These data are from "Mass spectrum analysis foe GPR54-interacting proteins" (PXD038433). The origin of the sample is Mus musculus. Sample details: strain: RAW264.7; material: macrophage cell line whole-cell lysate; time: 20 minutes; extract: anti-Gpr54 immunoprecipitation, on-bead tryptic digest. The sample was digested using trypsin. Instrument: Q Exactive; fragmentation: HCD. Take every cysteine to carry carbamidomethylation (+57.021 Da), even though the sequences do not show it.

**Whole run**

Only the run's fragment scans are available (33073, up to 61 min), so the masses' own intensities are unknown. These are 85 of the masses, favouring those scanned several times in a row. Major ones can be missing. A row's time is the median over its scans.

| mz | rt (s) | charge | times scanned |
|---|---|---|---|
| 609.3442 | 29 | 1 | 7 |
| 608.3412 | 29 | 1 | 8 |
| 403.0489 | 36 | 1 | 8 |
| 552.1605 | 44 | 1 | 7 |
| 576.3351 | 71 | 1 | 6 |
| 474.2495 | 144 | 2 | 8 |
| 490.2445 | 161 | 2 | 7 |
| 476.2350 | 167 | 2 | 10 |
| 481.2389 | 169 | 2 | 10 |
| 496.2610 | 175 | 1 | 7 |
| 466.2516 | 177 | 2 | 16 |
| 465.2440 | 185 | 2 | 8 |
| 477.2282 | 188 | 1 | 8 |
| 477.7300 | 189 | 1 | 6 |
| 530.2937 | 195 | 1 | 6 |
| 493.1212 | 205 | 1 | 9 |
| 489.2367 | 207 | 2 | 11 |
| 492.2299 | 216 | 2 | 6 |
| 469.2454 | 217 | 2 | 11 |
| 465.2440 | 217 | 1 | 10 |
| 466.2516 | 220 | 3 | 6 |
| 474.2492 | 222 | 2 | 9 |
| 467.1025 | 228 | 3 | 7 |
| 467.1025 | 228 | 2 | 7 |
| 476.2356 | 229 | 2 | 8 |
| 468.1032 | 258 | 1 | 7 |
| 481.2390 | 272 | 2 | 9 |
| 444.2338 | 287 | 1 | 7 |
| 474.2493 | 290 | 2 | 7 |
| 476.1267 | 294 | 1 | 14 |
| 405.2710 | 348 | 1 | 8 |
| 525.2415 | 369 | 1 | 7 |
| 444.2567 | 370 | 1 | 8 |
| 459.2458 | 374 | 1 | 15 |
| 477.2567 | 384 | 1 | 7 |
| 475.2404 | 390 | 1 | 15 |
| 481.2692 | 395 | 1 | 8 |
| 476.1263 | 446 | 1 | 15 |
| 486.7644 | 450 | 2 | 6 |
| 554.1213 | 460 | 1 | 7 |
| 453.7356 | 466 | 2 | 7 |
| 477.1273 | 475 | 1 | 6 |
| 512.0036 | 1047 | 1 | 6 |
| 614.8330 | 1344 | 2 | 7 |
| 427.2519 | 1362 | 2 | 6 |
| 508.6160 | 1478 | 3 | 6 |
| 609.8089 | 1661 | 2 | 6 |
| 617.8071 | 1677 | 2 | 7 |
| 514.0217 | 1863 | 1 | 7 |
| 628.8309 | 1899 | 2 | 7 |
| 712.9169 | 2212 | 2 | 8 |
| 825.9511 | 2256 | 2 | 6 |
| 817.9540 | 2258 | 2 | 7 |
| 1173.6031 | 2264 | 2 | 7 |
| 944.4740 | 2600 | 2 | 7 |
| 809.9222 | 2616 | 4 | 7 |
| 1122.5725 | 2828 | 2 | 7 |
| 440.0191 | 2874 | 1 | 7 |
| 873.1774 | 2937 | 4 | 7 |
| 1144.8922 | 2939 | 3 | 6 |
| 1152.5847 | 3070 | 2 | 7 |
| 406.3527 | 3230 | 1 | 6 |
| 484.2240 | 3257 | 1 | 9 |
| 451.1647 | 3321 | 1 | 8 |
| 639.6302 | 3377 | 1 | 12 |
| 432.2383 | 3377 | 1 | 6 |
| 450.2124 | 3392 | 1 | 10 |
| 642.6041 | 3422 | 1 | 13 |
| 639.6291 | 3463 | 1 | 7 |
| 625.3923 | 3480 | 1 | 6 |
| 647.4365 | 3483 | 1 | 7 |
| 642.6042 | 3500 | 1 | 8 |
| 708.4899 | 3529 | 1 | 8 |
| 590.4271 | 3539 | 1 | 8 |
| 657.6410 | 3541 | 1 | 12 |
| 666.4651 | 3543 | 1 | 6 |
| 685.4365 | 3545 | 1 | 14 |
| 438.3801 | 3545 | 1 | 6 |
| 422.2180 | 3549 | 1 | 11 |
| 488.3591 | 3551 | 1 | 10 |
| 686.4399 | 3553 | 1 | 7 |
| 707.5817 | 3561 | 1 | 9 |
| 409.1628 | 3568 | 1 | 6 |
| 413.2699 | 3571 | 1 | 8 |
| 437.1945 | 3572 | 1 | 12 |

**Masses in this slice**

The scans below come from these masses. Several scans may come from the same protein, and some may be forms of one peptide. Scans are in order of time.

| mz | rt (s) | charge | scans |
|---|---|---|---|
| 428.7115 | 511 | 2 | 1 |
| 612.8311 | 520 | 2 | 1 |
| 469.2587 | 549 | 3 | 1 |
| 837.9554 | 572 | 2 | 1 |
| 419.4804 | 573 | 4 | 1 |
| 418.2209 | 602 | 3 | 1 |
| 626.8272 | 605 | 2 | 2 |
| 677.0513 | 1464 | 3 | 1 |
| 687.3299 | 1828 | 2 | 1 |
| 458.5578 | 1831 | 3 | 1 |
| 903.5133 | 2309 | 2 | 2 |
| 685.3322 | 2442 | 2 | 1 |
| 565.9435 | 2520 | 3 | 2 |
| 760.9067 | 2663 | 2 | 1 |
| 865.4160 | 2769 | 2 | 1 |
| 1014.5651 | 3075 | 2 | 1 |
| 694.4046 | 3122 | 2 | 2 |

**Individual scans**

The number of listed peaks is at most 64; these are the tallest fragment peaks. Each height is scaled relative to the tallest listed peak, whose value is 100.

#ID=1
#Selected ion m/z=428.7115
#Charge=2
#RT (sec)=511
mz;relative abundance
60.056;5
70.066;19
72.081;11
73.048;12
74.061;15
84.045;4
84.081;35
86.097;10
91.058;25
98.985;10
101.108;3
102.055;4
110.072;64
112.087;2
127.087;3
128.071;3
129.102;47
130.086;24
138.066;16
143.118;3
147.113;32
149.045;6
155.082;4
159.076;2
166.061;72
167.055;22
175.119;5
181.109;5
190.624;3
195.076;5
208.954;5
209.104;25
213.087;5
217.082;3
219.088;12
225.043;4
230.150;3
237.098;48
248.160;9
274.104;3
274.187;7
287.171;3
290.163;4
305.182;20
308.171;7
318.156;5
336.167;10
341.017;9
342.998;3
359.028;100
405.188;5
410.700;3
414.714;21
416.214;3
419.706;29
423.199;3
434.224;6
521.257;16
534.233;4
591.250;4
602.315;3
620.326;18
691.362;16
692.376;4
Annotation: 166.061: b1 | 110.072: immonium H | 237.098: b2 | 129.102: y1-H2O | 84.081: immonium K-NH3 | 147.113: y1 | 419.706: precursor-H2O++ | 209.104: a2 | 130.086: y1-NH3 | 305.182: y3 | 620.326: y6 | 691.362: y7 | 138.066: a1 | 521.257: y5 | 74.061: immonium T | 219.088: b2-H2O | 72.081: immonium V | 336.167: b3 | 248.160: y2 | 308.171: a3 | 434.224: y4 | 318.156: b3-H2O | 405.188: b4-H2O | 102.055: immonium E | 534.233: b5-H2O | 84.045: immonium E-H2O | 591.250: b6-H2O | 101.108: immonium K | 217.082: internal SE | 423.199: b4 | 416.214: y4-H2O | 230.150: y2-H2O | 274.104: internal SEG | 287.171: y3-H2O | 602.315: y6-H2O | 159.076: internal GT
Rank 1: (fo)-HAVSEGTK, 0.90
Protein: Histone H2B type 1-C/E/G (H2bc4, Q6ZWY9) (or a close relative)

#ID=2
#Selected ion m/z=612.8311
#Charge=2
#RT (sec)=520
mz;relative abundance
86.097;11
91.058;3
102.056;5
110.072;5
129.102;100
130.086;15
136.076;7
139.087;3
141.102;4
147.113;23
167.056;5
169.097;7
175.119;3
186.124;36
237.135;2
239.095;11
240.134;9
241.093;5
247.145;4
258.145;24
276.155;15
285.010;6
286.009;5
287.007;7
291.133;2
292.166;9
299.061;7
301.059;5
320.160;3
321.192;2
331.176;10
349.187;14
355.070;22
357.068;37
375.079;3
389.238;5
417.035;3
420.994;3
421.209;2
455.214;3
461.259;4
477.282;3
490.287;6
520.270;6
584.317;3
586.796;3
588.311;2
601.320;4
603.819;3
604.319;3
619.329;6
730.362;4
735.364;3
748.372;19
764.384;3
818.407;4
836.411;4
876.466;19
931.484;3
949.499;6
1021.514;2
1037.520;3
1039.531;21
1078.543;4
Annotation: 129.102: y1-H2O | 186.124: b2 | 258.145: y2-H2O | 147.113: y1 | 1039.531: y8 | 748.372: y6 | 876.466: y7 | 130.086: y1-NH3 | 276.155: y2 | 349.187: b3 | 86.097: immonium L/I | 331.176: b3-H2O | 292.166: internal KY | 136.076: immonium Y | 169.097: b2-NH3 | 490.287: y4 | 949.499: b8 | 520.270: y8++ | 619.329: y5 | 389.238: y3 | 102.056: immonium E | 730.362: y6-H2O | 1078.543: b9 | 836.411: b7 | 601.320: y5-H2O | 818.407: b7-H2O | 604.319: precursor-NH3++ | 603.819: precursor-H2O++ | 584.317: y9++ | 931.484: b8-H2O | 477.282: b4 | 735.364: b6 | 588.311: b5-H2O | 1021.514: y8-H2O | 321.192: a3 | 421.209: internal YKE
Rank 1: GKYKEETIEK, 0.99
Protein: Large ribosomal subunit protein uL24 (Rpl26, P61255)

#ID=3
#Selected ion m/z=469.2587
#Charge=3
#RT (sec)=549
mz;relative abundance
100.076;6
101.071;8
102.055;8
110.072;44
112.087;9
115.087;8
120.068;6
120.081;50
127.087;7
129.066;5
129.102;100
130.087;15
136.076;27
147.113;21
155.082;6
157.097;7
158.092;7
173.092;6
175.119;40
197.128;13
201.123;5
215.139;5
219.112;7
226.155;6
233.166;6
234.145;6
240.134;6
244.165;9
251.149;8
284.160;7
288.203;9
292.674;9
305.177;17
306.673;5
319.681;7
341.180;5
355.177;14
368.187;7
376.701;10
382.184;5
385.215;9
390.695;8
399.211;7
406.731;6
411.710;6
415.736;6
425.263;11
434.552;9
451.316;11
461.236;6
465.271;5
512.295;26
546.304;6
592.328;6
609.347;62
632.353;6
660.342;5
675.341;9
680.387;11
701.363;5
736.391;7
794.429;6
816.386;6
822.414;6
Annotation: 609.347: y5 | 120.081: immonium F | 110.072: immonium H | 175.119: y1 | 512.295: y4 | 305.177: y5++ | 355.177: b5-NH3++ | 680.387: y6 | 425.263: y3 | 112.087: immonium R-NH3 | 288.203: y2 | 390.695: b6-NH3++ | 251.149: internal HI | 158.092: y1-NH3 | 399.211: b6++ | 794.429: y7 | 306.673: b4++ | 465.271: b3
Rank 1: (carb)-KRHFNAPSHIR, 0.30 / K(carb)RHFNAPSHIR, 0.05
Protein: Large ribosomal subunit protein uL24 (Rpl26, P61255), if the peptide is right

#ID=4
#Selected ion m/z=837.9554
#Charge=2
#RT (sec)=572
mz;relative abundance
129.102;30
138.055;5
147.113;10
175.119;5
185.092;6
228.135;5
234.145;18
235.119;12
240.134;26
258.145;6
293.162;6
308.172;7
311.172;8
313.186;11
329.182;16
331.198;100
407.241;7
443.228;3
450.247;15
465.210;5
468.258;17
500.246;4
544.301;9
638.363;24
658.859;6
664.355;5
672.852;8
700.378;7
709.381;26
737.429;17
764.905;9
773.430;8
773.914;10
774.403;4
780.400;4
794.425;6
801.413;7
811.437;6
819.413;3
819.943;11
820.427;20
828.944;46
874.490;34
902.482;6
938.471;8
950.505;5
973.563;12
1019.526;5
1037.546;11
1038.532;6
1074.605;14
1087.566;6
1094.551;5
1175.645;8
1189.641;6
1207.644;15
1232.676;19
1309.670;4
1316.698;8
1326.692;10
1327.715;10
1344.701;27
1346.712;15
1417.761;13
Annotation: 331.198: y3 | 828.944: precursor-H2O++ | 874.490: y8 | 129.102: y1-H2O | 1344.701: b13 | 709.381: y14++ | 240.134: b2-H2O | 638.363: y6 | 1232.676: y12 | 234.145: y2 | 468.258: y4 | 737.429: y7 | 329.182: b3 | 1346.712: y13 | 450.247: y4-H2O | 1207.644: b12 | 1074.605: y10 | 1417.761: y14 | 235.119: internal HP | 973.563: y9 | 1037.546: b10 | 313.186: y3-H2O | 147.113: y1 | 1326.692: b13-H2O | 764.905: b15++ | 938.471: b9 | 773.430: y15++ | 1175.645: y11 | 672.852: b13++ | 311.172: b3-H2O | 407.241: internal HVGI | 700.378: y14-H2O++ | 308.172: internal GIH | 801.413: b8 | 258.145: b2 | 1189.641: b12-H2O | 185.092: internal PS | 1094.551: b11 | 1019.526: b10-H2O | 500.246: b5 | 443.228: b4
Rank 1: EKANGTTVHVGIHPSK, 0.99
Protein: Large ribosomal subunit protein uL24 (Rpl26, P61255)

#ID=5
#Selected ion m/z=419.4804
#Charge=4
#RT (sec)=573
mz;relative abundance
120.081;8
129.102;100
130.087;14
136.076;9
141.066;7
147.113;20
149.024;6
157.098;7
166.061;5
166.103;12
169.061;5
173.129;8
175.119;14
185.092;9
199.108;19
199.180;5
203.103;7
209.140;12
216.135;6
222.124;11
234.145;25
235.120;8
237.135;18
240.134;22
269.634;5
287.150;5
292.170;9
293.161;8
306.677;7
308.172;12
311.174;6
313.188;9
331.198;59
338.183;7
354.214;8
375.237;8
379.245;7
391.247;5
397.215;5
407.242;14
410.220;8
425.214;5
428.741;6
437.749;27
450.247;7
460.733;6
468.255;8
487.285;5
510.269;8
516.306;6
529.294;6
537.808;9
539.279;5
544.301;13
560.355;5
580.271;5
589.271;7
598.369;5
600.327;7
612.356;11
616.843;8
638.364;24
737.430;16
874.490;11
Same neutral mass as scan 4, in a different charge state and at about the same time. The peaks in common include that scan's y1, y2, y3, y4, y6, y7 and y8.
Annotation: 129.102: y1-H2O | 331.198: y3 | 437.749: y8++ | 234.145: y2 | 638.364: y6 | 240.134: b2-H2O | 147.113: y1 | 237.135: internal VH | 737.430: y7 | 407.242: internal HVGI | 130.087: y1-NH3 | 166.103: y3++ | 209.140: internal VH-CO | 308.172: internal GIH | 874.490: y8 | 292.170: y8+++ | 537.808: y10++ | 313.188: y3-H2O | 185.092: internal PS | 616.843: y12++ | 468.255: y4 | 235.120: internal HP | 510.269: b15+++ | 338.183: internal TVH | 203.103: internal TT | 157.098: y3-H2O++ | 450.247: y4-H2O | 428.741: y8-H2O++ | 529.294: y10-NH3++ | 311.174: b3-H2O | 216.135: y2-H2O | 460.733: b9-H2O++ | 487.285: y9++ | 425.214: b4-H2O
Rank 1: EKANGTTVHVGIHPSK, 0.99
Protein: Large ribosomal subunit protein uL24 (Rpl26, P61255)

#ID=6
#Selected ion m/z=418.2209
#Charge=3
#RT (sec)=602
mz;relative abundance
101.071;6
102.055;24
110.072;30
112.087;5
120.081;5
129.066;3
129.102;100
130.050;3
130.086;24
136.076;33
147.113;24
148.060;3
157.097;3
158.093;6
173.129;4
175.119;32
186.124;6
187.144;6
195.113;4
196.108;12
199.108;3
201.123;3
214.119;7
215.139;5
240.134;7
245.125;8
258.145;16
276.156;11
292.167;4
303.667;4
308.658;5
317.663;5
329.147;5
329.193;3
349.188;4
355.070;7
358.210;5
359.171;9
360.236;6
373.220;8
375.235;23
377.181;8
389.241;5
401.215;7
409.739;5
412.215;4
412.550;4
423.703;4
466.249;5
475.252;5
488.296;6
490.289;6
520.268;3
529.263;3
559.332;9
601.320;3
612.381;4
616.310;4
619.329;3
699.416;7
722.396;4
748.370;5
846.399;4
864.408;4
Compared with scan 2, the neutral mass is about 27.99 Da heavier. The peaks in common include that scan's y1, y2, y3, y4, y5, y6 and y8++. Shifted by that mass: scan 2's b2 to 214.119, b3 to 377.181, b7 to 864.408.
Annotation: 129.102: y1-H2O | 136.076: immonium Y | 102.055: immonium E | 147.113: y1 | 130.086: y1-NH3 | 258.145: y2-H2O | 196.108: b2-H2O | 276.156: y2 | 359.171: b3-H2O | 377.181: b3 | 214.119: b2 | 186.124: a2 | 490.289: y4 | 317.663: b5++ | 389.241: y3 | 308.658: b5-H2O++ | 748.370: y6 | 864.408: b7 | 423.703: b7-H2O++ | 349.188: a3 | 412.550: precursor-H2O+++ isotope | 412.215: precursor-H2O+++ | 616.310: b5-H2O | 846.399: b7-H2O | 520.268: y8++ | 619.329: y5 | 601.320: y5-H2O
Rank 1: (fo)-GKYKEETIEK, 0.90
Protein: Large ribosomal subunit protein uL24 (Rpl26, P61255)

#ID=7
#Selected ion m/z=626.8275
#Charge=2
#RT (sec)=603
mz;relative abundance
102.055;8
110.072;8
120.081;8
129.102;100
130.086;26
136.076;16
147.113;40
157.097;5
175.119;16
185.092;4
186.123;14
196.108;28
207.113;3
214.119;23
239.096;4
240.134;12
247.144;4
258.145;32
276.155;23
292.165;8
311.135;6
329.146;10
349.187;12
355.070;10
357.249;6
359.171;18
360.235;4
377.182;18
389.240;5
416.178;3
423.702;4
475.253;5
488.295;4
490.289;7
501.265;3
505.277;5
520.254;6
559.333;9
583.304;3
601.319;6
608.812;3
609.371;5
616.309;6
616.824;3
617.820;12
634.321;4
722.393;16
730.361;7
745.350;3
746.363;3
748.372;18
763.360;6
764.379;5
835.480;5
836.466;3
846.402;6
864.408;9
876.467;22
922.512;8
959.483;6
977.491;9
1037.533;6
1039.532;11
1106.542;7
Same neutral mass as scan 6, at another charge and at about the same time. Recurring here: that scan's b2, b3, b7, y1, y2, y3, y4 and y6.
Annotation: 129.102: y1-H2O | 147.113: y1 | 258.145: y2-H2O | 196.108: b2-H2O | 130.086: y1-NH3 | 276.155: y2 | 214.119: b2 | 876.467: y7 | 748.372: y6 | 377.182: b3 | 359.171: b3-H2O | 136.076: immonium Y | 186.123: a2 | 617.820: precursor-H2O++ | 349.187: a3 | 1039.532: y8 | 864.408: b7 | 977.491: b8 | 292.165: internal KY | 102.055: immonium E | 490.289: y4 | 1106.542: b9 | 730.361: y6-H2O | 846.402: b7-H2O | 601.319: y5-H2O | 763.360: b6 | 959.483: b8-H2O | 616.309: b5-H2O | 505.277: b4 | 389.240: y3 | 634.321: b5 | 423.702: b7-H2O++ | 745.350: b6-H2O
Rank 1: (fo)-GKYKEETIEK, 0.90
Protein: Large ribosomal subunit protein uL24 (Rpl26, P61255)

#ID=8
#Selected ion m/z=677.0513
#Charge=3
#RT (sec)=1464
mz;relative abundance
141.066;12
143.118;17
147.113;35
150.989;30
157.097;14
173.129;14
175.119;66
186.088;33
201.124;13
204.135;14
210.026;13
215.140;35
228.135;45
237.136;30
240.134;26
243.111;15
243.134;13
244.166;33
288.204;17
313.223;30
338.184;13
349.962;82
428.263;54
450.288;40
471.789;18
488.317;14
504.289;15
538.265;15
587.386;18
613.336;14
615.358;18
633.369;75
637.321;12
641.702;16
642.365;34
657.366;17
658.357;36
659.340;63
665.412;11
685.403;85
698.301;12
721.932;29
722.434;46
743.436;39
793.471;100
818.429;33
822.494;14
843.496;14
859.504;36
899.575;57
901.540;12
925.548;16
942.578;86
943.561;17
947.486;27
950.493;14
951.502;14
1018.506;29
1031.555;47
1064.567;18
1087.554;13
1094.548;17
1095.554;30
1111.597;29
Annotation: 942.578: y8 | 175.119: y1 | 743.436: y13++ | 186.088: b2 | 615.358: y17+++ | 471.789: y8++ | 587.386: y5 | 925.548: y8-NH3 | 243.111: b3 | 843.496: y15++ | 951.502: b10 isotope | 488.317: y4 | 950.493: b10 | 1087.554: b11
Rank 1: ANGTTVHVGIHPSK(carb)VVITR, 0.85
Protein: Large ribosomal subunit protein uL24 (Rpl26, P61255)

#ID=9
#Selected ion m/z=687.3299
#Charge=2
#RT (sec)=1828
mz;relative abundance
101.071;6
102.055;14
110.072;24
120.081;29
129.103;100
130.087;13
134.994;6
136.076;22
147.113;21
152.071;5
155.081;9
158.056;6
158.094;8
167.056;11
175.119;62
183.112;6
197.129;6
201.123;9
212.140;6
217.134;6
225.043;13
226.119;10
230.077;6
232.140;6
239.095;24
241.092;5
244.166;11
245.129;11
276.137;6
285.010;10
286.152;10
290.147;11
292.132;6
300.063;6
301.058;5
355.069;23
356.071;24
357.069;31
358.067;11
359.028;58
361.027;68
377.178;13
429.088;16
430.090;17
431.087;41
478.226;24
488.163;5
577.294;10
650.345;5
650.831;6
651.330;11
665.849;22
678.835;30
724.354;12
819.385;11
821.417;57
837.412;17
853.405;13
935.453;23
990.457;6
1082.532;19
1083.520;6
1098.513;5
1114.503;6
Annotation: -
Rank 1: no reliable match

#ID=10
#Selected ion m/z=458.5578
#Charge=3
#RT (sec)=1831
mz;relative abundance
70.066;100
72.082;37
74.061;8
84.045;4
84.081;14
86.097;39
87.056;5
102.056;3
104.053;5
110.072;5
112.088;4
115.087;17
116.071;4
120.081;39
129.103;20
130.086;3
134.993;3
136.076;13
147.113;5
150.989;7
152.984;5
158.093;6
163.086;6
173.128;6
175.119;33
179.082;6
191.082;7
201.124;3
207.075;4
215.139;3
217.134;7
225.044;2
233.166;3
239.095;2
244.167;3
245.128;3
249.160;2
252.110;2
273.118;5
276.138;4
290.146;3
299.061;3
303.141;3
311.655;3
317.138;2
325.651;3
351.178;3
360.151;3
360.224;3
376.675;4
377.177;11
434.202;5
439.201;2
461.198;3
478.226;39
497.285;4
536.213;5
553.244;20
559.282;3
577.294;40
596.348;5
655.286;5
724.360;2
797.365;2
Annotation: 70.066: immonium P | 577.294: y5 | 478.226: y4 | 120.081: immonium F | 72.082: immonium V | 175.119: y1 | 553.244: b4 | 84.081: immonium K-NH3 | 377.177: y3 | 74.061: immonium T | 217.134: internal PF-CO | 173.128: internal VT-CO | 158.093: y1-NH3 | 273.118: y2-NH3 | 104.053: immonium M | 87.056: immonium N | 536.213: b4-NH3 | 112.088: immonium R-NH3 | 201.124: internal VT | 245.128: internal PF | 360.151: y3-NH3 | 290.146: y2 | 559.282: y5-H2O | 461.198: y4-NH3 | 325.651: b5++ | 724.360: y6 | 317.138: b5-NH3++ | 797.365: b6 | 439.201: b3
Rank 1: M(diox)KFNPFVTSDR, 0.85
Protein: Large ribosomal subunit protein uL24 (Rpl26, P61255)

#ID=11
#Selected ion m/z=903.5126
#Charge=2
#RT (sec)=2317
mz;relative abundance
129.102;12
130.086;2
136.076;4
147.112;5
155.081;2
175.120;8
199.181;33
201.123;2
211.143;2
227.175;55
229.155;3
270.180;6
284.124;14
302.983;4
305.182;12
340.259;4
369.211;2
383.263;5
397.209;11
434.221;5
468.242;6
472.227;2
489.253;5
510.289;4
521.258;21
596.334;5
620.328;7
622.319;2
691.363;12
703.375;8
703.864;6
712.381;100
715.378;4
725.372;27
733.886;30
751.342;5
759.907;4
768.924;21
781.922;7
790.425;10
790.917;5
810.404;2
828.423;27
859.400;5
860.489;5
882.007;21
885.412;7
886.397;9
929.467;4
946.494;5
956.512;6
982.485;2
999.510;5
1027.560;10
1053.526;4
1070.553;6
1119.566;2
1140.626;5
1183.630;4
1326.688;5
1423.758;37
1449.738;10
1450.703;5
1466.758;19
Compared with scan 1, this peptide measures about 949.60 Da heavier. The peaks in common include that scan's y1, y3, y4, y5, y6 and y7.
Annotation: 712.381: y14++ | 227.175: internal LL | 1423.758: y14 | 199.181: internal LL-CO | 828.423: y8 | 768.924: y15++ | 521.258: y5 | 284.124: internal PGE | 691.363: y7 | 305.182: y3 | 129.102: a1 | 397.209: internal LPGE | 1027.560: y10 | 703.375: y14-H2O++ | 620.328: y6 | 468.242: internal PGELA | 270.180: b2 | 956.512: y9 | 703.864: y14-NH3++ | 1140.626: y11 | 383.263: b3 | 1326.688: y13 | 434.221: y4 | 147.112: y1 | 759.907: y15-H2O++ | 155.081: internal PG | 211.143: internal LP | 810.404: y8-H2O | 130.086: y1-NH3
Rank 1: (carb)-LLLPGELAKHAVSEGTK, 0.60
Protein: Histone H2B type 1-C/E/G (H2bc4, Q6ZWY9) (or a close relative), if the peptide is right

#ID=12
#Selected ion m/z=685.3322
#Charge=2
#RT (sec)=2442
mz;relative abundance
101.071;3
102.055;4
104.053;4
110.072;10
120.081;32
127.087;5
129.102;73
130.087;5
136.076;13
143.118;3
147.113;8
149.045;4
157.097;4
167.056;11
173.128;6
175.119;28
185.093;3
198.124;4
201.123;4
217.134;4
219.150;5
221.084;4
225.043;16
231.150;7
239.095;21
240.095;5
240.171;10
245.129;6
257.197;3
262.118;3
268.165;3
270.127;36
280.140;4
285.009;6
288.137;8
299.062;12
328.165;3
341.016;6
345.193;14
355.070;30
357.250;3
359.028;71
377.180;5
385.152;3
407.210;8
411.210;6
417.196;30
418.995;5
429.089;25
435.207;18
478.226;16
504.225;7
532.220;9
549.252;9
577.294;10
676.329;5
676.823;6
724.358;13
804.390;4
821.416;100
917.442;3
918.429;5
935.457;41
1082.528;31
Against scan 10, the neutral mass is about 4.00 Da lighter. Recurring here: scan 10's y1, y3, y4, y5 and y6. Moved by the same mass: scan 10's b3 to 435.207, b4 to 549.252.
Annotation: 821.416: y7 | 935.457: y8 | 270.127: b2-H2O | 120.081: immonium F | 1082.528: y9 | 417.196: b3-H2O | 175.119: y1 | 435.207: b3 | 478.226: y4 | 724.358: y6 | 577.294: y5 | 532.220: b4-NH3 | 549.252: b4 | 407.210: a3 | 288.137: b2 | 676.823: precursor-NH3++ | 245.129: internal PF | 173.128: internal VT-CO | 411.210: y7++ | 377.180: y3 | 918.429: y8-NH3 | 676.329: precursor-H2O++ | 804.390: y7-NH3 | 201.123: internal VT | 217.134: internal PF-CO | 104.053: immonium M | 917.442: y8-H2O | 262.118: internal FN
Rank 1: (fo)-MKFNPFVTSDR, 0.85
Protein: Large ribosomal subunit protein uL24 (Rpl26, P61255)

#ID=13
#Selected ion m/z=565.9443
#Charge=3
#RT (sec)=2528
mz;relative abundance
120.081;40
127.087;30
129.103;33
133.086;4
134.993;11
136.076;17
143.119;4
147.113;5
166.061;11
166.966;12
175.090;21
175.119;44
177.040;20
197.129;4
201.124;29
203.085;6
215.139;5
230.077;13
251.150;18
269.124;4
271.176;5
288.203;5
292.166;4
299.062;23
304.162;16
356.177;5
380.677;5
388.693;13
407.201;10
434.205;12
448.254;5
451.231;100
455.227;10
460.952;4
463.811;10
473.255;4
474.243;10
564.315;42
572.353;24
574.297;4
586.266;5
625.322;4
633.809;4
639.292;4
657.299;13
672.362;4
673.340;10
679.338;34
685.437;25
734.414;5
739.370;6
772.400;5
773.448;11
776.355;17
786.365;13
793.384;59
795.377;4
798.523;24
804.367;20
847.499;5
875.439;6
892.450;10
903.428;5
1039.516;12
Annotation: 451.231: y3 | 793.384: y6 | 175.119: y1 | 564.315: y4 | 120.081: immonium F | 679.338: y5 | 804.367: b8 | 776.355: y6-NH3 | 304.162: y2 | 657.299: b7 | 230.077: internal ND | 786.365: b8-H2O | 434.205: y3-NH3 | 1039.516: y8 | 474.243: b5 | 892.450: y7 | 875.439: y7-NH3 | 903.428: b9 | 639.292: b7-H2O
Rank 1: ATGIMNS(-h2o)FVNDIFER, 0.50 / AT(-h2o)GIMNSFVNDIFER, 0.40
Protein: a variant or close relative of Histone H2B type 1-C/E/G (H2bc4, Q6ZWY9)

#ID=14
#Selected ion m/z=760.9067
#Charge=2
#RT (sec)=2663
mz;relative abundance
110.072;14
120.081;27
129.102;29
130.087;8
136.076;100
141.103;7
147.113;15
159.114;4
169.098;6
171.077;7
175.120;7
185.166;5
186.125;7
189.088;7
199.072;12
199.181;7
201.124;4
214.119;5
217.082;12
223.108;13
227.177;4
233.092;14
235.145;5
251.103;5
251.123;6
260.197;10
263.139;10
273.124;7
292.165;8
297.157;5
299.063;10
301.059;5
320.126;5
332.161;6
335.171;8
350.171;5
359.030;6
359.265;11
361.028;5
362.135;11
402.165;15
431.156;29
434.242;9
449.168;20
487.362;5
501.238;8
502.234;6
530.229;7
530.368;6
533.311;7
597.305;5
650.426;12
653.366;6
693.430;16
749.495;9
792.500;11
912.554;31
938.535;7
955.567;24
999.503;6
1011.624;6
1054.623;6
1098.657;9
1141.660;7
Annotation: 136.076: immonium Y | 129.102: y1-H2O | 955.567: y7 | 449.168: b4-H2O | 693.430: y5 | 147.113: y1 | 199.072: b2-H2O | 217.082: b2 | 362.135: b3-H2O | 792.500: y6 | 359.265: y3 | 260.197: y2 | 434.242: internal VYK(carb) | 130.087: y1-NH3 | 1141.660: y9 | 189.088: a2 | 938.535: y7-NH3 | 533.311: internal VYK(carb)V | 530.368: y4 | 332.161: internal YSV-H2O | 1054.623: y8 | 597.305: internal YVYK(carb) | 350.171: internal YSV
Rank 1: ESYSVYVYK(carb)VLK, 0.85
Protein: Histone H2B type 1-C/E/G (H2bc4, Q6ZWY9) (or a close relative)

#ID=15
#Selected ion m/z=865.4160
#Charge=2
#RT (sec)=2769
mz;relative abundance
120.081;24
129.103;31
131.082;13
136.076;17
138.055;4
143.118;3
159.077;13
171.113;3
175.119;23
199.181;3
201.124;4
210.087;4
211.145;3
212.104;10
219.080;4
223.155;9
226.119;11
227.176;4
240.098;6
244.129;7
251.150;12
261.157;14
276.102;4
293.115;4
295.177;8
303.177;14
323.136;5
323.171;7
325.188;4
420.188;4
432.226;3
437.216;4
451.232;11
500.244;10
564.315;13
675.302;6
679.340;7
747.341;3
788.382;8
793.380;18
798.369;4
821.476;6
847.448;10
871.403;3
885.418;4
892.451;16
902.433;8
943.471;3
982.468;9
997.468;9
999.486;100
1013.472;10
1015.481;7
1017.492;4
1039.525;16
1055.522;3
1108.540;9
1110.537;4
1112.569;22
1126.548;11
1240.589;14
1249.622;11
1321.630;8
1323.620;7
Annotation: 120.081: immonium F | 175.119: y1 | 793.380: y6 | 1039.525: y8 | 892.451: y7 | 1240.589: y10 | 564.315: y4 | 1126.548: y9 | 451.232: y3 | 212.104: b3-H2O | 1108.540: y9-H2O | 679.340: y5 | 325.188: b4-H2O
Rank 1: ATGIM(ox)NSFVNDIFER, 0.99
Protein: a variant or close relative of Histone H2B type 1-C/E/G (H2bc4, Q6ZWY9)

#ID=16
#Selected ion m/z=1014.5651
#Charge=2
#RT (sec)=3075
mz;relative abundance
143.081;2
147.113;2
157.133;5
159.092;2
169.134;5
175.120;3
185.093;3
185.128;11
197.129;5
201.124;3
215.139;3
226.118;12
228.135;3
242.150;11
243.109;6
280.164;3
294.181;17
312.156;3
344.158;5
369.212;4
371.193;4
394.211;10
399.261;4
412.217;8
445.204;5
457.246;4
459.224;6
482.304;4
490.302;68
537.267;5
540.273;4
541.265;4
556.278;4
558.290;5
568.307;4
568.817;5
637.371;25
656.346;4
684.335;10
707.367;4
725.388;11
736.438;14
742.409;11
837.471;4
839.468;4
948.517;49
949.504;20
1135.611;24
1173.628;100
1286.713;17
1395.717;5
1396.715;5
Annotation: 1173.628: y10 | 490.302: y4 | 948.517: y8 | 637.371: y5 | 1286.713: y11 | 294.181: y2 | 736.438: y6 | 226.118: internal PQ | 725.388: b7-NH3 | 242.150: internal QL | 742.409: b7 | 185.128: b2 | 684.335: internal PQPDVF | 459.224: internal PDVF | 243.109: internal NQ | 445.204: internal TTNQ | 537.267: internal PQPDV | 157.133: a2 | 197.129: internal PV | 344.158: internal TNQ | 169.134: internal PV-CO | 399.261: b4 | 556.278: internal PDVFP | 312.156: internal PDV | 215.139: internal LT | 147.113: y1
Rank 1: ALLTTNQLPQPDVFPVFK, 0.99
Protein: Protein AATF (Aatf, Q9JKX4)

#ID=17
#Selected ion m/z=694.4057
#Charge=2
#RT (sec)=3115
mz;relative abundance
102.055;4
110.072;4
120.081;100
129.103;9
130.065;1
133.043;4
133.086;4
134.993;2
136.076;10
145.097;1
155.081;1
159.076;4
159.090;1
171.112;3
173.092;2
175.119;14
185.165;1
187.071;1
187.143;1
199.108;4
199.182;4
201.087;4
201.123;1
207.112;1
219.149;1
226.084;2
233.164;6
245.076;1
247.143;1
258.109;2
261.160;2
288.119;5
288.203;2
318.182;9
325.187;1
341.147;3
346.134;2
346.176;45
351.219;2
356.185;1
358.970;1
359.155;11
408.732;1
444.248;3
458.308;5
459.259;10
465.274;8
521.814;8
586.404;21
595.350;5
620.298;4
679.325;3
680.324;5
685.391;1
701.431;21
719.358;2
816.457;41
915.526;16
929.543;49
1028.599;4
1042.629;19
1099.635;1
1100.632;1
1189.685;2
Annotation: 120.081: immonium F | 929.543: y8 | 346.176: b3 | 816.457: y7 | 701.431: y6 | 586.404: y5 | 1042.629: y9 | 175.119: y1 | 359.155: internal DDK | 459.259: b4 | 318.182: a3 | 521.814: y9++ | 465.274: y8++ | 233.164: internal LF-CO | 595.350: y10++ | 458.308: y4 | 199.108: b2 | 171.112: a2 | 261.160: internal LF | 288.203: y2 | 1189.685: y10 | 351.219: y6++ | 408.732: y7++ | 685.391: precursor-H2O++
Rank 1: (fo)-GLFIIDDKGILR, 0.85
Protein: Peroxiredoxin-1 (Prdx1, P35700)

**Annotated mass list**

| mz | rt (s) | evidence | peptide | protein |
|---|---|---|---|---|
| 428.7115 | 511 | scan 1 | (fo)-HAVSEGTK | H2bc4 (or a close relative) |
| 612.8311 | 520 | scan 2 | GKYKEETIEK | Rpl26 |
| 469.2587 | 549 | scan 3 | (carb)-KRHFNAPSHIR (only a guess) | Rpl26, if the peptide is right |
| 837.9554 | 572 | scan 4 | EKANGTTVHVGIHPSK | Rpl26 |
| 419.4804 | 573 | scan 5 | EKANGTTVHVGIHPSK | Rpl26 |
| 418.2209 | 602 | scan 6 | (fo)-GKYKEETIEK | Rpl26 |
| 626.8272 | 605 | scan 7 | (fo)-GKYKEETIEK | Rpl26 |
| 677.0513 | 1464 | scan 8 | ANGTTVHVGIHPSK(carb)VVITR | Rpl26 |
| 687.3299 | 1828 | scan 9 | unknown | - |
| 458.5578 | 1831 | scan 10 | M(diox)KFNPFVTSDR | Rpl26 |
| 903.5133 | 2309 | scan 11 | (carb)-LLLPGELAKHAVSEGTK (uncertain) | H2bc4 (or a close relative), if the peptide is right |
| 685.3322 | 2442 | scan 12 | (fo)-MKFNPFVTSDR | Rpl26 |
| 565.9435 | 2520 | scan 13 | ATGIMNS(-h2o)FVNDIFER (site uncertain) | a variant or close relative of H2bc4 |
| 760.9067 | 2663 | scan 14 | ESYSVYVYK(carb)VLK | H2bc4 (or a close relative) |
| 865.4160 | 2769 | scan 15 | ATGIM(ox)NSFVNDIFER | a variant or close relative of H2bc4 |
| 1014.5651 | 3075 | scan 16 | ALLTTNQLPQPDVFPVFK | Aatf |
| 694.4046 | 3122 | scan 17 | (fo)-GLFIIDDKGILR | Prdx1 |

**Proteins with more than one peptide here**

- Scans 1, 13, 14 and 15: 3 peptides of Histone H2B type 1-C/E/G (H2bc4, Q6ZWY9) or of its close relatives. Scan 11 may belong here too.
- Scans 2, 4, 5, 6, 7, 8, 10 and 12: 4 peptides of Large ribosomal subunit protein uL24 (Rpl26, P61255). These scans cover residues 1-11, 88-108 and 133-142 of its 145 residues. Scan 3 may belong here too.